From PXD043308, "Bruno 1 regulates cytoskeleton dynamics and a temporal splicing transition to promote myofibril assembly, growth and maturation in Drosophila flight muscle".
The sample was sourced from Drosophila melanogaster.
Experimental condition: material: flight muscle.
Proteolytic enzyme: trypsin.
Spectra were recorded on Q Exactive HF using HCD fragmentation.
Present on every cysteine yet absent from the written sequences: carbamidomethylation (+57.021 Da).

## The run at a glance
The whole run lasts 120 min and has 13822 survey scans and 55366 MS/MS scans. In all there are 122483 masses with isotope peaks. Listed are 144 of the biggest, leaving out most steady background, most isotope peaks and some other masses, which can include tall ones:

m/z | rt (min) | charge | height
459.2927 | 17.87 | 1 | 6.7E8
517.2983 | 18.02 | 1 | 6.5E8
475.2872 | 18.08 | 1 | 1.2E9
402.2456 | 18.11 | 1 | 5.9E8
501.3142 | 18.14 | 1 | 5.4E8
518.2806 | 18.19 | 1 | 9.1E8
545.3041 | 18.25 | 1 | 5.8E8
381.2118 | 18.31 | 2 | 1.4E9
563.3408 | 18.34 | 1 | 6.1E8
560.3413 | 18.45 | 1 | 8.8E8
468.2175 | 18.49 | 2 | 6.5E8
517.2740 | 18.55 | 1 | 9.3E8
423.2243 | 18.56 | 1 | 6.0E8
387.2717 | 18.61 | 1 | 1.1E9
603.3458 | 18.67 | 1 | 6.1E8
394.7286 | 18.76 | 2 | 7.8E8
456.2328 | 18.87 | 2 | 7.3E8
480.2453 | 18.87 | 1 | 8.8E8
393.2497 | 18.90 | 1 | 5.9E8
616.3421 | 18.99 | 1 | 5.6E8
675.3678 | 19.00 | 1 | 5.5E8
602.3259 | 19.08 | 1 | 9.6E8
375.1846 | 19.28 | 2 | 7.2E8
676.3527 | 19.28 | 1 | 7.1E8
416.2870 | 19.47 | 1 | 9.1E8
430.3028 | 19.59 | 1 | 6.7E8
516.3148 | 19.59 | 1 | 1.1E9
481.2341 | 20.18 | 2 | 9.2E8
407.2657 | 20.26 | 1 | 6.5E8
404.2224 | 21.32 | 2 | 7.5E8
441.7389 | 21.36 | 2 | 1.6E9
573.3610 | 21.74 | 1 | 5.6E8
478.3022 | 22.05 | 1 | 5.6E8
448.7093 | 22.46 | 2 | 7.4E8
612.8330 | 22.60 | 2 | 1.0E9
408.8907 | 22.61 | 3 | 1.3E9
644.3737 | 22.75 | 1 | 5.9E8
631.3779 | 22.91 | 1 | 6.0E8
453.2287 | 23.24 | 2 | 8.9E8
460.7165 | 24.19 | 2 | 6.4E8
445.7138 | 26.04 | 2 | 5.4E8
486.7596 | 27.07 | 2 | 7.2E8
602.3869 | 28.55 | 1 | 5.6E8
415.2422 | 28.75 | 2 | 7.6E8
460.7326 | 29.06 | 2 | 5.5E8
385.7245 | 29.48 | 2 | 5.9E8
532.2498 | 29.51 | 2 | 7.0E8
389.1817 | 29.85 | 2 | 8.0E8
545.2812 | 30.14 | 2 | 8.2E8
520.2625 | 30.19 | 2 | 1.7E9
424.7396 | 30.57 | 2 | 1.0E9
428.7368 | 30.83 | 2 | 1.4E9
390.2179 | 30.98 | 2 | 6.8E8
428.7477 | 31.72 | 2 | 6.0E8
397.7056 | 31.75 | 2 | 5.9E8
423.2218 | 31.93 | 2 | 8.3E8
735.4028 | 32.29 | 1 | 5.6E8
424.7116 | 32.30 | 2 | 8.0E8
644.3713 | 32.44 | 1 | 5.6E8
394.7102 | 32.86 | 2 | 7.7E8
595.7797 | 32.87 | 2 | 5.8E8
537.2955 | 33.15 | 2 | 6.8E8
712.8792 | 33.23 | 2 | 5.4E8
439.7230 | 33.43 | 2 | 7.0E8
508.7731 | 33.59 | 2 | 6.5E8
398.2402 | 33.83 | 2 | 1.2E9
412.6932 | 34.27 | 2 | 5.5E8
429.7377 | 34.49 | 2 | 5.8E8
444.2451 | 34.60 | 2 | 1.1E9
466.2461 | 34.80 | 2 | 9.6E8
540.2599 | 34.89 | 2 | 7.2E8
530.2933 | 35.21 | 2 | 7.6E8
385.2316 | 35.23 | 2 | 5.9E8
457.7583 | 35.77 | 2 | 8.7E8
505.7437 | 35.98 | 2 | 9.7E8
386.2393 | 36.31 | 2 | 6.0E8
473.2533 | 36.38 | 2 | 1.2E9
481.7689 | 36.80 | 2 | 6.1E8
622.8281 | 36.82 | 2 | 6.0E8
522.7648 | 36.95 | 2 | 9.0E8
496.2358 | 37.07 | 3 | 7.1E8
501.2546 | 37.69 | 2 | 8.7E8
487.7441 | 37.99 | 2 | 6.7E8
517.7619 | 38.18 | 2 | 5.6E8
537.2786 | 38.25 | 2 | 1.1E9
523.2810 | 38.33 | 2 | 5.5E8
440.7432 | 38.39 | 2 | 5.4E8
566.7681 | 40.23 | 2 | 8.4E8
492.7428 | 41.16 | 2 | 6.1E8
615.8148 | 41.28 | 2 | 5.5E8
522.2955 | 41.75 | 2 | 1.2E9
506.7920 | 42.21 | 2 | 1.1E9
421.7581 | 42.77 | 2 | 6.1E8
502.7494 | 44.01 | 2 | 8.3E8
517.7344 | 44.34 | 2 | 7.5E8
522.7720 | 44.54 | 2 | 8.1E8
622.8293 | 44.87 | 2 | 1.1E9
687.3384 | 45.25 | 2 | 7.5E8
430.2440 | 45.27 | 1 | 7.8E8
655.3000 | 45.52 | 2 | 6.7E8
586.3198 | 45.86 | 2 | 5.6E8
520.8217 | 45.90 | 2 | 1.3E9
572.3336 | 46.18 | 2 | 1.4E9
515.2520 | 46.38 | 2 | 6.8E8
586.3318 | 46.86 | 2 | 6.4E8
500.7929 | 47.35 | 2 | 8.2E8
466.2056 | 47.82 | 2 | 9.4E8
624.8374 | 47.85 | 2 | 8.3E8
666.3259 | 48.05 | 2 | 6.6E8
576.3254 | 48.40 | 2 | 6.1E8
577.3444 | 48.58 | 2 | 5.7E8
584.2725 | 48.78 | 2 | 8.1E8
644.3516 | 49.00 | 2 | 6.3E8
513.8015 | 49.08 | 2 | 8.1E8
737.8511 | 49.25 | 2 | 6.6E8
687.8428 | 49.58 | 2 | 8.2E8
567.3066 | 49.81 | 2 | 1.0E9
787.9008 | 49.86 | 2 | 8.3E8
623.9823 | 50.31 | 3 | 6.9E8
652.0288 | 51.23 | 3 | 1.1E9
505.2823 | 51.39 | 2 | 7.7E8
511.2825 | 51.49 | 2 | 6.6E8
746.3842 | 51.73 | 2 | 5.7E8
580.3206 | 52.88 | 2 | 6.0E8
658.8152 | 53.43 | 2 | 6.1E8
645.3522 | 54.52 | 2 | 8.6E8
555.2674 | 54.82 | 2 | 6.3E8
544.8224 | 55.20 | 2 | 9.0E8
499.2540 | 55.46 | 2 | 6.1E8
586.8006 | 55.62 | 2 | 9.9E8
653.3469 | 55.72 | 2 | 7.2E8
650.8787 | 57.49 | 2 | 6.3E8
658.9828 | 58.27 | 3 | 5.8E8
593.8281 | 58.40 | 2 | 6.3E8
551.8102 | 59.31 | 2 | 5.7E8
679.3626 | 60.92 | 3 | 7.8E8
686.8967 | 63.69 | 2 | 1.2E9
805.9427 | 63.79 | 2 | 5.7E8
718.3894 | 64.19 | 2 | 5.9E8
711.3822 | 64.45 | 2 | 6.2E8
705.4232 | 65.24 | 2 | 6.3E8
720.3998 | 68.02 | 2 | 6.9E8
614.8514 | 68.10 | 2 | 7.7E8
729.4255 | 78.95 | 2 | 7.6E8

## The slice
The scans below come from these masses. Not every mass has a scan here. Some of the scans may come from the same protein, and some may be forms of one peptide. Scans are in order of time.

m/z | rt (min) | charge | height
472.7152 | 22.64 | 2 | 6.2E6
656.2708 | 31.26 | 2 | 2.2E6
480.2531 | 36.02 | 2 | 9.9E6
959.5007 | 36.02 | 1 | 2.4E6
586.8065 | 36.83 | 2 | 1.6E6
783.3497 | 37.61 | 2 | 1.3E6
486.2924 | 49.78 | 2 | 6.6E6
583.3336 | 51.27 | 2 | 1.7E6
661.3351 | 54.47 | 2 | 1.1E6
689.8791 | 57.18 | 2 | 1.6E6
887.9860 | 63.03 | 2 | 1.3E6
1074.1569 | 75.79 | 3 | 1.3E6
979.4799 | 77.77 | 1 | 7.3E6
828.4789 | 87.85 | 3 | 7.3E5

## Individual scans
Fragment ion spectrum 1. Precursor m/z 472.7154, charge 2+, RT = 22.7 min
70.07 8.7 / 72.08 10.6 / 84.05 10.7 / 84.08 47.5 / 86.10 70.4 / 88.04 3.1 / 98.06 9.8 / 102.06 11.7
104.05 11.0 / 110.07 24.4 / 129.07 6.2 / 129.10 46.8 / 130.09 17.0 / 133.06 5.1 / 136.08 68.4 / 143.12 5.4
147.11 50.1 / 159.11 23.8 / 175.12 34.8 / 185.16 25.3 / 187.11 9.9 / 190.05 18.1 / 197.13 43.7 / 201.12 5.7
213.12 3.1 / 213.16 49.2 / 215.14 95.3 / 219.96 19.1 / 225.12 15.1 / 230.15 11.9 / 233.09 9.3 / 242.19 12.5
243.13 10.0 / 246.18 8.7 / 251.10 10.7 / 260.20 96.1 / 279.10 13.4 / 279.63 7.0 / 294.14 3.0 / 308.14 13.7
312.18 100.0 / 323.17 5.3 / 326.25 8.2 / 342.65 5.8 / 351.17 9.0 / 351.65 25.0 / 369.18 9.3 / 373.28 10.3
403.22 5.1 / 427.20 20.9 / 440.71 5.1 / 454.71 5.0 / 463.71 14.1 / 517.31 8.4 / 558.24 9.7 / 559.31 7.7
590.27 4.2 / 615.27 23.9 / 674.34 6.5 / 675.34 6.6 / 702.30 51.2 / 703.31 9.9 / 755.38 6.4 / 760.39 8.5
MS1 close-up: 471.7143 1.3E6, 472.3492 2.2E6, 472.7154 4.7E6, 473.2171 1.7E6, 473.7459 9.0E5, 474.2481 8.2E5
Assigned peaks: 312.18 y2 | 215.14 a2 | 86.10 imm L/I | 702.30 y6 | 175.12 y1 | 351.65 y6^2 | 110.07 imm H | 615.27 y5 | 427.20 y3 | 225.12 b2-H2O | 463.71 parent-H2O^2 | 308.14 y5^2 | 102.06 a1 | 104.05 imm M | 84.05 imm E-H2O | 243.13 b2 | 558.24 y4 | 369.18 b4-H2O | 279.63 y4^2 | 342.65 y6-H2O^2 | 201.12 int(LS) | 88.04 imm D
Likeliest peptide: ELSGMDHR [0.99]
From: Titin (sls, Q9I7U4)

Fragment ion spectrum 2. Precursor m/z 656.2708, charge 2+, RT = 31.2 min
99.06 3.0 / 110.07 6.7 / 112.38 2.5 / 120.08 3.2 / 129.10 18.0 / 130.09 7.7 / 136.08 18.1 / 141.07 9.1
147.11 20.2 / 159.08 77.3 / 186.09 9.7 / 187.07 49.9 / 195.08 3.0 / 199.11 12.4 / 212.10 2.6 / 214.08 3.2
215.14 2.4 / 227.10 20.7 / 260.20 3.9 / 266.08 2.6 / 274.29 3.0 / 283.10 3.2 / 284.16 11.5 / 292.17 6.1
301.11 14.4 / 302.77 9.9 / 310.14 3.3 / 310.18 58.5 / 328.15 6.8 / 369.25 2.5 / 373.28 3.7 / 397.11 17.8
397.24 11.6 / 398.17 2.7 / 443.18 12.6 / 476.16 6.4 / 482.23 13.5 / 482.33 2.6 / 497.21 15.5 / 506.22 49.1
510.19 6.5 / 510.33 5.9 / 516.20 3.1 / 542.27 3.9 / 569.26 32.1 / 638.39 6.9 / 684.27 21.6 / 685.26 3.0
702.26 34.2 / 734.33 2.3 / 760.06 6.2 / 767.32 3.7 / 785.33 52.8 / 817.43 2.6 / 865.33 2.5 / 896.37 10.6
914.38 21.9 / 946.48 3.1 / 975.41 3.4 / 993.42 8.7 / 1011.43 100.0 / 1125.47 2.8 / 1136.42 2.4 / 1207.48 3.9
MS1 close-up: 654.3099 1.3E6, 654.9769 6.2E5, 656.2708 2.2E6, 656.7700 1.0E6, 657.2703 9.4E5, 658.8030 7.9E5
Assigned peaks: 1011.43 y9 | 159.08 a2 | 310.18 y2 | 785.33 y7 | 187.07 b2 | 506.22 y9^2 | 569.26 y5 | 914.38 y8 | 227.10 int(PE) | 147.11 y1 | 136.08 imm Y | 129.10 y1-H2O | 497.21 y9-H2O^2 | 301.11 b3 | 482.23 y4 | 443.18 int(PETD) | 199.11 int(PE-CO) | 896.37 y8-H2O | 186.09 int(AN) | 993.42 y9-H2O | 130.09 y1-NH3 | 328.15 int(PET) | 510.19 b5-NH3 | 292.17 y2-H2O | 767.32 y7-H2O | 310.14 int(PET-H2O) | 283.10 b3-H2O | 1125.47 y10 | 398.17 b4 | 212.10 int(NP)
Likeliest peptide: DANPETDSGDYK [0.99]
From: Titin (sls, Q9I7U4)

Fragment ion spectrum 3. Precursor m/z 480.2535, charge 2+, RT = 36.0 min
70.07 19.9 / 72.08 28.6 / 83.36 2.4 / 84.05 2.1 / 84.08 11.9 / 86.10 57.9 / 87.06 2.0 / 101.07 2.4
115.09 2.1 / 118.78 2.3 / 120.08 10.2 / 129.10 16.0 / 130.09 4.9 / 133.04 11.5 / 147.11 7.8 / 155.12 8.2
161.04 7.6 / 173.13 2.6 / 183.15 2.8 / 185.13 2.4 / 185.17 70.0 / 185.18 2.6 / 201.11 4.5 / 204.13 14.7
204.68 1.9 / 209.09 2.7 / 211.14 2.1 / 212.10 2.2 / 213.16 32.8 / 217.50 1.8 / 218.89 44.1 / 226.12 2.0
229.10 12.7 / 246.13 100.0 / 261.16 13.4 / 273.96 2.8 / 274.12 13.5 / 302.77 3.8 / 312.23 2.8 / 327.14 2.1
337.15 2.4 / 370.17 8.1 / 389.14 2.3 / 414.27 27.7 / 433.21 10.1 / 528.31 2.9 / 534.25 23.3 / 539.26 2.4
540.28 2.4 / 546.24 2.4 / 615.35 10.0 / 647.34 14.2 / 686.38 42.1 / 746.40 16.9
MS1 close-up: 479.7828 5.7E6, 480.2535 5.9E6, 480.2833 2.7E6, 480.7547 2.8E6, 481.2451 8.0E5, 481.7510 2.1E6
Assigned peaks: 246.13 a2 | 86.10 imm L/I | 686.38 y7 | 414.27 y4 | 70.07 imm P | 129.10 y1-H2O | 204.13 y2 | 274.12 b2 | 84.08 imm K-NH3 | 133.04 a1 | 615.35 y6 | 370.17 int(ASNP) | 147.11 y1 | 130.09 y1-NH3 | 528.31 y5 | 183.15 int(PI-CO) | 546.24 b5 | 185.13 int(IA) | 211.14 int(PI) | 87.06 imm N
Likeliest peptide: CIASNPIGK [0.99]
From: Titin (sls, Q9I7U4)
Further peaks fit a co-eluting peptide: VIVITGDNK/2 at m/z 479.78, with 213.16 b2 | 261.16 y2 | 312.23 b3 | 433.21 y4 | 534.25 y5 | 746.40 y7

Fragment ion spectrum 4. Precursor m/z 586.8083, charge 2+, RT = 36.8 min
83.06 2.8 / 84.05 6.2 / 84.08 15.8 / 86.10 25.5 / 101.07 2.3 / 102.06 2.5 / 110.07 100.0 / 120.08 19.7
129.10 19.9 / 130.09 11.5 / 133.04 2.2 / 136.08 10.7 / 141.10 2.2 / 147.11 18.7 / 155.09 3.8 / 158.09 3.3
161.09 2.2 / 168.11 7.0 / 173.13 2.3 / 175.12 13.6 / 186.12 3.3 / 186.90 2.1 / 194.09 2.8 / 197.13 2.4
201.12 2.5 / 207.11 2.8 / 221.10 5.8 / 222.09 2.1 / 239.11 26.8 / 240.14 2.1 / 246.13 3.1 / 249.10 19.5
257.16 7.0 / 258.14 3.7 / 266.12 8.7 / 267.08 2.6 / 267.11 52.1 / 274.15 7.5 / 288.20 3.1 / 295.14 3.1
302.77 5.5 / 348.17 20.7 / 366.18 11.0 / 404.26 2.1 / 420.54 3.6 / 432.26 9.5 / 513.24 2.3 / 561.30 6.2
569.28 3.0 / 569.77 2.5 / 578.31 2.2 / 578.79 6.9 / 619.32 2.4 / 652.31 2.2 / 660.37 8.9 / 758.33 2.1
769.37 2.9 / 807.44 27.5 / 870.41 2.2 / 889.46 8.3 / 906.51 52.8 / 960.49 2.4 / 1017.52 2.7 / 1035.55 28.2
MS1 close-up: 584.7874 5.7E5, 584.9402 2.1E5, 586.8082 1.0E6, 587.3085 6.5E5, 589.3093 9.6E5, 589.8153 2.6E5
Assigned peaks: 110.07 imm H | 906.51 y8 | 267.11 b2 | 1035.55 y9 | 807.44 y7 | 239.11 a2 | 348.17 b3-H2O | 120.08 imm F | 249.10 b2-H2O | 175.12 y1 | 366.18 b3 | 432.26 y4 | 660.37 y6 | 257.16 y2-NH3 | 84.05 imm E-H2O | 561.30 y5 | 258.14 int(GTV) | 158.09 y1-NH3 | 201.12 int(TV) | 102.06 imm E | 173.13 int(TV-CO) | 513.24 b4 | 240.14 int(GTV-H2O)
Likeliest peptide: HEVFVEGTVR [0.99]
From: Titin (sls, Q9I7U4)

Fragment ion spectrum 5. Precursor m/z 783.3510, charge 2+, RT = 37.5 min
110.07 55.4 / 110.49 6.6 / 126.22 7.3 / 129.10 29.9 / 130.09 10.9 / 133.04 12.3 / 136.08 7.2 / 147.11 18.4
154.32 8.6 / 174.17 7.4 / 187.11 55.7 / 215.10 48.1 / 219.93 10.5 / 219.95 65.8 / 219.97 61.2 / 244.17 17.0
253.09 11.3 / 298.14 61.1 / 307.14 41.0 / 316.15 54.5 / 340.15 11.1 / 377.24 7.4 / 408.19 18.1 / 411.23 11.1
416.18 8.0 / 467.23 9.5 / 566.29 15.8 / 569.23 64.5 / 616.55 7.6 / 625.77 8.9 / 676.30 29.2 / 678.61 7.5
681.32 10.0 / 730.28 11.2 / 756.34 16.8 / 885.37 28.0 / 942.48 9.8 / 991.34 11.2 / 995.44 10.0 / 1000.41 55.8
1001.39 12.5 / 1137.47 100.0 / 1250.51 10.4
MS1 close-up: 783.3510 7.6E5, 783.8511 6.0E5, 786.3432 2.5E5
Assigned peaks: 1137.47 y9 | 569.23 y9^2 | 298.14 b3-H2O | 1000.41 y8 | 187.11 a2 | 110.07 imm H | 316.15 b3 | 215.10 b2 | 307.14 y2 | 129.10 y1-H2O | 676.30 y11^2 | 885.37 y7 | 147.11 y1 | 408.19 y3 | 756.34 y6 | 566.29 b5 | 133.04 imm C(cam) | 253.09 int(HD) | 411.23 b4-H2O | 130.09 y1-NH3 | 995.44 b9 | 681.32 b6 | 625.77 y10^2 | 136.08 imm Y
Likeliest peptide: DVTIHDEGQYTCK [0.99]
From: Titin (sls, Q9I7U4)

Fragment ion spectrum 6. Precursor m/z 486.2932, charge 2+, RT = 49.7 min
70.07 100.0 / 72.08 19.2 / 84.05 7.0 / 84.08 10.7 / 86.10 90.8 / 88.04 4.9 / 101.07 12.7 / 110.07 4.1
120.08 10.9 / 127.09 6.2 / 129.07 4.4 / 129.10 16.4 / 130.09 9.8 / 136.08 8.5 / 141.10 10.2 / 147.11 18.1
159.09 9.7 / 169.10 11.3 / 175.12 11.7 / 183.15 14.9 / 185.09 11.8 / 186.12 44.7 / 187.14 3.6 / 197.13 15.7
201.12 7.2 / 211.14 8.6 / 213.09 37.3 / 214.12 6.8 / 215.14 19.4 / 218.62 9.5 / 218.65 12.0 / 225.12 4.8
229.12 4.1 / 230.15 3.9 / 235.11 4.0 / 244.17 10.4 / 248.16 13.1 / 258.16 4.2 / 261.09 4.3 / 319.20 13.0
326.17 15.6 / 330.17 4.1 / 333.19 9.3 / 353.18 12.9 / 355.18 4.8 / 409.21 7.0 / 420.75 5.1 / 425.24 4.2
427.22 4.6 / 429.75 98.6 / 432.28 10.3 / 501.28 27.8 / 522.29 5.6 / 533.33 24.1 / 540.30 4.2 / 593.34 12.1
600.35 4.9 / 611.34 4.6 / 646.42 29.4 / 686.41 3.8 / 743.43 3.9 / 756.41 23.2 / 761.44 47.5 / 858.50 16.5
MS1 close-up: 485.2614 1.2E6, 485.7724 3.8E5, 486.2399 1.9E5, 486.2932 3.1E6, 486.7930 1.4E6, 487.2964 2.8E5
Assigned peaks: 70.07 imm P | 429.75 y8^2 | 86.10 imm L/I | 761.44 y7 | 213.09 int(PD) | 646.42 y6 | 533.33 y5 | 215.14 int(IT) | 147.11 y1 | 858.50 y8 | 129.10 y1-H2O | 197.13 int(IT-H2O) | 326.17 b3 | 183.15 a2 | 248.16 y2 | 319.20 y3 | 185.09 int(PD-CO) | 84.08 imm K-NH3 | 432.28 y4 | 130.09 y1-NH3 | 211.14 b2 | 201.12 int(DI-CO) | 522.29 b5-H2O | 420.75 y8-H2O^2 | 88.04 imm D | 611.34 int(PDITLA) | 427.22 int(PDIT) | 540.30 b5 | 258.16 y5-H2O^2 | 330.17 int(DIT) | 229.12 int(DI) | 230.15 y2-H2O | 743.43 y7-H2O | 187.14 int(IT-CO)
Likeliest peptide: LPDITLATK [0.99]
From: Titin (sls, Q9I7U4)

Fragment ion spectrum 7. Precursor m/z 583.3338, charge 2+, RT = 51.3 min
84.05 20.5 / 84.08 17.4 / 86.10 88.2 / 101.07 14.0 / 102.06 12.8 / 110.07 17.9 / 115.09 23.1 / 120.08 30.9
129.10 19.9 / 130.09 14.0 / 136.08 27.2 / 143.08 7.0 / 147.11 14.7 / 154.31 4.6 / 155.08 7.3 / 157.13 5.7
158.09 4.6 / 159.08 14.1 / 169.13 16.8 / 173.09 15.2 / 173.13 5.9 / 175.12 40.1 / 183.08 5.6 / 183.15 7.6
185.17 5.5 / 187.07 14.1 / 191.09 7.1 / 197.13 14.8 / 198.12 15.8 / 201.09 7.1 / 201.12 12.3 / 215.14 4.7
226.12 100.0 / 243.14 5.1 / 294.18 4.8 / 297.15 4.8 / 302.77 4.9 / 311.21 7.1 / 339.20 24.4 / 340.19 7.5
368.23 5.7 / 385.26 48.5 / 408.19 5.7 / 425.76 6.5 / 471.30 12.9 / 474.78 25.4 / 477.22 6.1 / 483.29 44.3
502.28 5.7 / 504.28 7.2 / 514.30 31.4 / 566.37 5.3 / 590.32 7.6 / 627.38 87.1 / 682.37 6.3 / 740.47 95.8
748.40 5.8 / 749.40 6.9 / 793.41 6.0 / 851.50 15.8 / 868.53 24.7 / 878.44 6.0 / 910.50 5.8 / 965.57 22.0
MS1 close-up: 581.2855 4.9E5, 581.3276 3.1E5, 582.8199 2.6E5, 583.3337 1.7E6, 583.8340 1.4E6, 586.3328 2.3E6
Assigned peaks: 226.12 int(PQ) | 740.47 y6 | 86.10 imm L/I | 627.38 y5 | 385.26 y3 | 483.29 y8^2 | 175.12 y1 | 514.30 y4 | 474.78 y8-NH3^2 | 868.53 y7 | 339.20 int(PQI) | 965.57 y8 | 84.05 imm E-H2O | 198.12 int(PQ-CO) | 851.50 y7-NH3 | 173.09 a2 | 101.07 imm Q | 102.06 a1 | 340.19 int(LEP) | 201.09 b2 | 425.76 y7-H2O^2 | 368.23 y3-NH3 | 408.19 b4-H2O | 183.08 b2-H2O | 243.14 int(LE) | 297.15 int(APQ) | 215.14 int(LE-CO) | 158.09 y1-NH3
Likeliest peptide: EAPQILEPLR [0.99]
From: Titin (sls, Q9I7U4)

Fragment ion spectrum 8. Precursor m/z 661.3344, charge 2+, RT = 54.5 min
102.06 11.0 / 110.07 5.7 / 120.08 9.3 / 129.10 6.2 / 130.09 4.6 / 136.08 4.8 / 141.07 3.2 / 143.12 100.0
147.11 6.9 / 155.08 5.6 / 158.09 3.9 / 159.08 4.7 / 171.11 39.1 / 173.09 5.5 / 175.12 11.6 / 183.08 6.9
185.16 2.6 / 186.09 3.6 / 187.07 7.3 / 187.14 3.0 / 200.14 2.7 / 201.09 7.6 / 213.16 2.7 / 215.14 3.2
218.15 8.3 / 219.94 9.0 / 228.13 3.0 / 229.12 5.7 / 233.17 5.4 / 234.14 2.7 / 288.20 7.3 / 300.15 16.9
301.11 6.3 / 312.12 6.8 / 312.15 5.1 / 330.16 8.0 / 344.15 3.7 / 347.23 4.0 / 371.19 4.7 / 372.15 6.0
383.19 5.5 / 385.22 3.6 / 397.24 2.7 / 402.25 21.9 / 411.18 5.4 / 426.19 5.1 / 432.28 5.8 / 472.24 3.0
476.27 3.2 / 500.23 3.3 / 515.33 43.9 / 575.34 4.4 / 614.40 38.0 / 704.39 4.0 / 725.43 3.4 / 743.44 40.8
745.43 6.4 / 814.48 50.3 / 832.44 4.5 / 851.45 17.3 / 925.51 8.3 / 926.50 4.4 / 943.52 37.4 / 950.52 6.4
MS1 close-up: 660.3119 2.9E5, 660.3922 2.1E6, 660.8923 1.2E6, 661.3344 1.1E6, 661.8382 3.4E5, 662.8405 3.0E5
Assigned peaks: 851.45 y7 | 102.06 imm E | 120.08 imm F | 187.07 b2 | 147.11 y1 | 950.52 y8 | 301.11 b3 | 129.10 y1-H2O | 372.15 b4 | 159.08 a2 | 130.09 y1-NH3 | 575.34 y5 | 704.39 y6 | 347.23 y3 | 344.15 a4 | 476.27 y4 | 234.14 y2
Likeliest peptide: GENAVFEVELSK [0.90]
From: Titin (sls, Q9I7U4)

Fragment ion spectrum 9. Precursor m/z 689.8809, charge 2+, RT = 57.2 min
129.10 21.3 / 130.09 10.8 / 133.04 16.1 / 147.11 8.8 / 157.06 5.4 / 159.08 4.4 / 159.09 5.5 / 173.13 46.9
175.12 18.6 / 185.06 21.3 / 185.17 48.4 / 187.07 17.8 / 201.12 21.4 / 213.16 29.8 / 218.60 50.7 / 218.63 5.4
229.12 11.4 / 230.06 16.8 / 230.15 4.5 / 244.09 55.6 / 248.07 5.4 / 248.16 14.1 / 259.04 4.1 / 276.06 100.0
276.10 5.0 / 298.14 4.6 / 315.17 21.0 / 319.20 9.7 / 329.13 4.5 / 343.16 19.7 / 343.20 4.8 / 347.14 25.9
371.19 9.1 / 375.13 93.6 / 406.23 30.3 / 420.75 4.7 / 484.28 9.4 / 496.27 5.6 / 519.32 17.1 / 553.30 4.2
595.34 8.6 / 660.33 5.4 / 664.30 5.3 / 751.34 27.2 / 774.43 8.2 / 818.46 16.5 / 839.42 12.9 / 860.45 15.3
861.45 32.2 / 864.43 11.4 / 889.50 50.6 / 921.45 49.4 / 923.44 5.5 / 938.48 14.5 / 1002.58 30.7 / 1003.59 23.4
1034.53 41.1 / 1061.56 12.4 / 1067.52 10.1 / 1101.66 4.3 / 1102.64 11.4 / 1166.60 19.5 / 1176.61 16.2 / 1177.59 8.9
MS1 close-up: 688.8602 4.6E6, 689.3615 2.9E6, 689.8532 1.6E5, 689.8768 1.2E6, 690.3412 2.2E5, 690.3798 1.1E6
Assigned peaks: 921.45 y8-NH3 | 185.17 a2 | 213.16 b2 | 129.10 y1-H2O | 1166.60 y10 | 938.48 y8 | 248.16 y2 | 839.42 y7 | 130.09 y1-NH3 | 1067.52 y9 | 147.11 y1 | 595.34 y5 | 496.27 y4 | 230.15 y2-H2O
Likeliest peptide: VIVEVDEVTFTK [0.99]
From: Titin (sls, Q9I7U4)
Further peaks fit a co-eluting peptide: CDVIAEGIISATK/2 at m/z 688.86, with 276.06 b2 | 319.20 y3 | 375.13 b3 | 406.23 y4 | 519.32 y5 | 818.46 y8 | 889.50 y9 | 1002.58 y10

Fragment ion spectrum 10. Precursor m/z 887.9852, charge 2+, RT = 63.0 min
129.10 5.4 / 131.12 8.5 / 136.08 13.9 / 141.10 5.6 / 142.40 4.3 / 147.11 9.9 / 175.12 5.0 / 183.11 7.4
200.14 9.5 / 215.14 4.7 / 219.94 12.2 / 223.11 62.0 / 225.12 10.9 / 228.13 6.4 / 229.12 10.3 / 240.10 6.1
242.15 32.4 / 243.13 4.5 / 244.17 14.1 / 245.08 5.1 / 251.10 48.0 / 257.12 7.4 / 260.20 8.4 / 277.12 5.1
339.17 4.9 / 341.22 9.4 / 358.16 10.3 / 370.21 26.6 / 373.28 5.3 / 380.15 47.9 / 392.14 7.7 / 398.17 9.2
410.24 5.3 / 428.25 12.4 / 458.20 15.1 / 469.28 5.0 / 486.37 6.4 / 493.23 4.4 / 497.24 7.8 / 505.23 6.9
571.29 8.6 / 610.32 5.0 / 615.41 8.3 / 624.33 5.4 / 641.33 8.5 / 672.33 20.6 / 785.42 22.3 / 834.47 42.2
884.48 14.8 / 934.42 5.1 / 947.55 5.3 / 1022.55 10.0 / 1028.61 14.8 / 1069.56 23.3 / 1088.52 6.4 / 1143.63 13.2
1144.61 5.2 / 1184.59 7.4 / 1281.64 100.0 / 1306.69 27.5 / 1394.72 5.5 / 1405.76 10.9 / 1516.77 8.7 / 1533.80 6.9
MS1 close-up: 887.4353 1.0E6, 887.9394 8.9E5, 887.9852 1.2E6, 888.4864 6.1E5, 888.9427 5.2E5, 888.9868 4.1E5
Assigned peaks: 242.15 b2 | 1306.69 y11 | 370.21 b3 | 1028.61 y9 | 136.08 imm Y | 1143.63 y10 | 1405.76 y12 | 225.12 b2-NH3 | 147.11 y1 | 260.20 y2 | 615.41 y5 | 1533.80 y13 | 486.37 y4 | 129.10 y1-H2O | 373.28 y3 | 469.28 b4
Likeliest peptide: IQQVYDGENIELIIK [0.99]
From: Titin (sls, Q9I7U4)

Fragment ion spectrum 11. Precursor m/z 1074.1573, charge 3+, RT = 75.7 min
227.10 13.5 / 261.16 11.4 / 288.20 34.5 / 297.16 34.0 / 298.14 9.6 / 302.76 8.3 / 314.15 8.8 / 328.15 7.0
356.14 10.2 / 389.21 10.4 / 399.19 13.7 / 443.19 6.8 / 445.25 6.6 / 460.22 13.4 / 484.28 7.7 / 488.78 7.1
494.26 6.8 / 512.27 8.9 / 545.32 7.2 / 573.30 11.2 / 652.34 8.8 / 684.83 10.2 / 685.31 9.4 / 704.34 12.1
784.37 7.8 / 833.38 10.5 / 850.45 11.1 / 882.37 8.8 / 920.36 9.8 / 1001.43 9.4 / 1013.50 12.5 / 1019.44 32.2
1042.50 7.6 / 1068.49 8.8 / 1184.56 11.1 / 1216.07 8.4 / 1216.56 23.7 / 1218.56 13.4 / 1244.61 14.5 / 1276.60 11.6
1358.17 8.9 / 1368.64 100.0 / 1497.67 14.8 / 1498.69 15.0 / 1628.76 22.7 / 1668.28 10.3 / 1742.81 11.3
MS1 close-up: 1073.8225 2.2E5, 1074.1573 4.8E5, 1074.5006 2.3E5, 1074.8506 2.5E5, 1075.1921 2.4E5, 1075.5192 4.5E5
Assigned peaks: 1368.64 y11 | 297.16 int(PAQ) | 1019.44 b9 | 1497.67 y12 | 460.22 int(PAQY) | 1013.50 y8 | 704.34 int(PAQYLM) | 261.16 y2 | 573.30 int(PAQYL) | 850.45 y7 | 389.21 y3 | 684.83 y11^2 | 356.14 int(EPE) | 920.36 b8 | 1001.43 b9-H2O
Likeliest peptide: STTEEEGWVPAQYLMEPEEYAQYVQNK as its M+1 isotope [0.90]
From: Titin (sls, Q9I7U4)

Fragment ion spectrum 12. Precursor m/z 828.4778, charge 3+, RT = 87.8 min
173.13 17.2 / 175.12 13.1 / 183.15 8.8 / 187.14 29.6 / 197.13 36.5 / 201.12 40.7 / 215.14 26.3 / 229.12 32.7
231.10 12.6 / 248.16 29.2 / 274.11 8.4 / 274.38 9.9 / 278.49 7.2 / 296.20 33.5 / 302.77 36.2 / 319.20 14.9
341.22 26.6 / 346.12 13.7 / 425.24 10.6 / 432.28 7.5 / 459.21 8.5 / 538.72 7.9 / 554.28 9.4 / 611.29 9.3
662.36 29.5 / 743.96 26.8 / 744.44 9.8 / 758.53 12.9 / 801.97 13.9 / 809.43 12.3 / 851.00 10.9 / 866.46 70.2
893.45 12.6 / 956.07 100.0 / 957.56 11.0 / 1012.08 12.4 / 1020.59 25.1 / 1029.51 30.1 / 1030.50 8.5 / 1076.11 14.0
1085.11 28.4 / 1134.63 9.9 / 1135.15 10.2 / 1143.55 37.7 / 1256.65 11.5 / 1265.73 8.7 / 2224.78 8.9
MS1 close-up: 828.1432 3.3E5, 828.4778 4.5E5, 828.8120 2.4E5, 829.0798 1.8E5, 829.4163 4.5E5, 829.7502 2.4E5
Assigned peaks: 956.07 y17^2 | 201.12 int(TV) | 197.13 b2-H2O | 296.20 b3-H2O | 229.12 int(VE) | 187.14 a2 | 248.16 y2 | 1085.11 y19^2 | 743.96 y13^2 | 215.14 b2 | 1020.59 y18^2 | 173.13 int(TV-CO) | 319.20 y3 | 1076.11 y19-H2O^2 | 1012.08 y18-NH3^2 | 851.00 y15^2 | 425.24 b4-H2O | 1134.63 y20^2 | 554.28 b5-H2O | 432.28 y4
Likeliest peptide: LTVEEPLVDFVIRLPDITLATK as its M+1 isotope [0.90]
From: Titin (sls, Q9I7U4)

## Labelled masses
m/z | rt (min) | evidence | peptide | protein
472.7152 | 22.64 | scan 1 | ELSGMDHR | sls
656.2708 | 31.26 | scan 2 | DANPETDSGDYK | sls
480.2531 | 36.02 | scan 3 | CIASNPIGK | sls
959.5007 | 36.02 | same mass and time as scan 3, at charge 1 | CIASNPIGK | sls
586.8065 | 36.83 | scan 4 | HEVFVEGTVR | sls
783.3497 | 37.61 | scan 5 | DVTIHDEGQYTCK | sls
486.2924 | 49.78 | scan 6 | LPDITLATK | sls
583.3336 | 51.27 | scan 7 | EAPQILEPLR | sls
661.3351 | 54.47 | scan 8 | GENAVFEVELSK | sls
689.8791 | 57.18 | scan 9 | VIVEVDEVTFTK | sls
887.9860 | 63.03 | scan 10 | IQQVYDGENIELIIK | sls
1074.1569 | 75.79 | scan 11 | STTEEEGWVPAQYLMEPEEYAQYVQNK as its M+1 isotope | sls
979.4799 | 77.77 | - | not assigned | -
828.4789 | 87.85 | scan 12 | LTVEEPLVDFVIRLPDITLATK as its M+1 isotope | sls

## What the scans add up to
- Scans 1, 2, 3, 4, 5, 6, 7, 8, 9, 10, 11 and 12: 12 peptides of Titin (sls, Q9I7U4). These scans cover residues 16452-16478, 16726-16735, 16869-16904, 16911-16922, 16956-16963, 17068-17080, 17111-17122, 17179-17200 and 17232-17241 of its 18141 residues.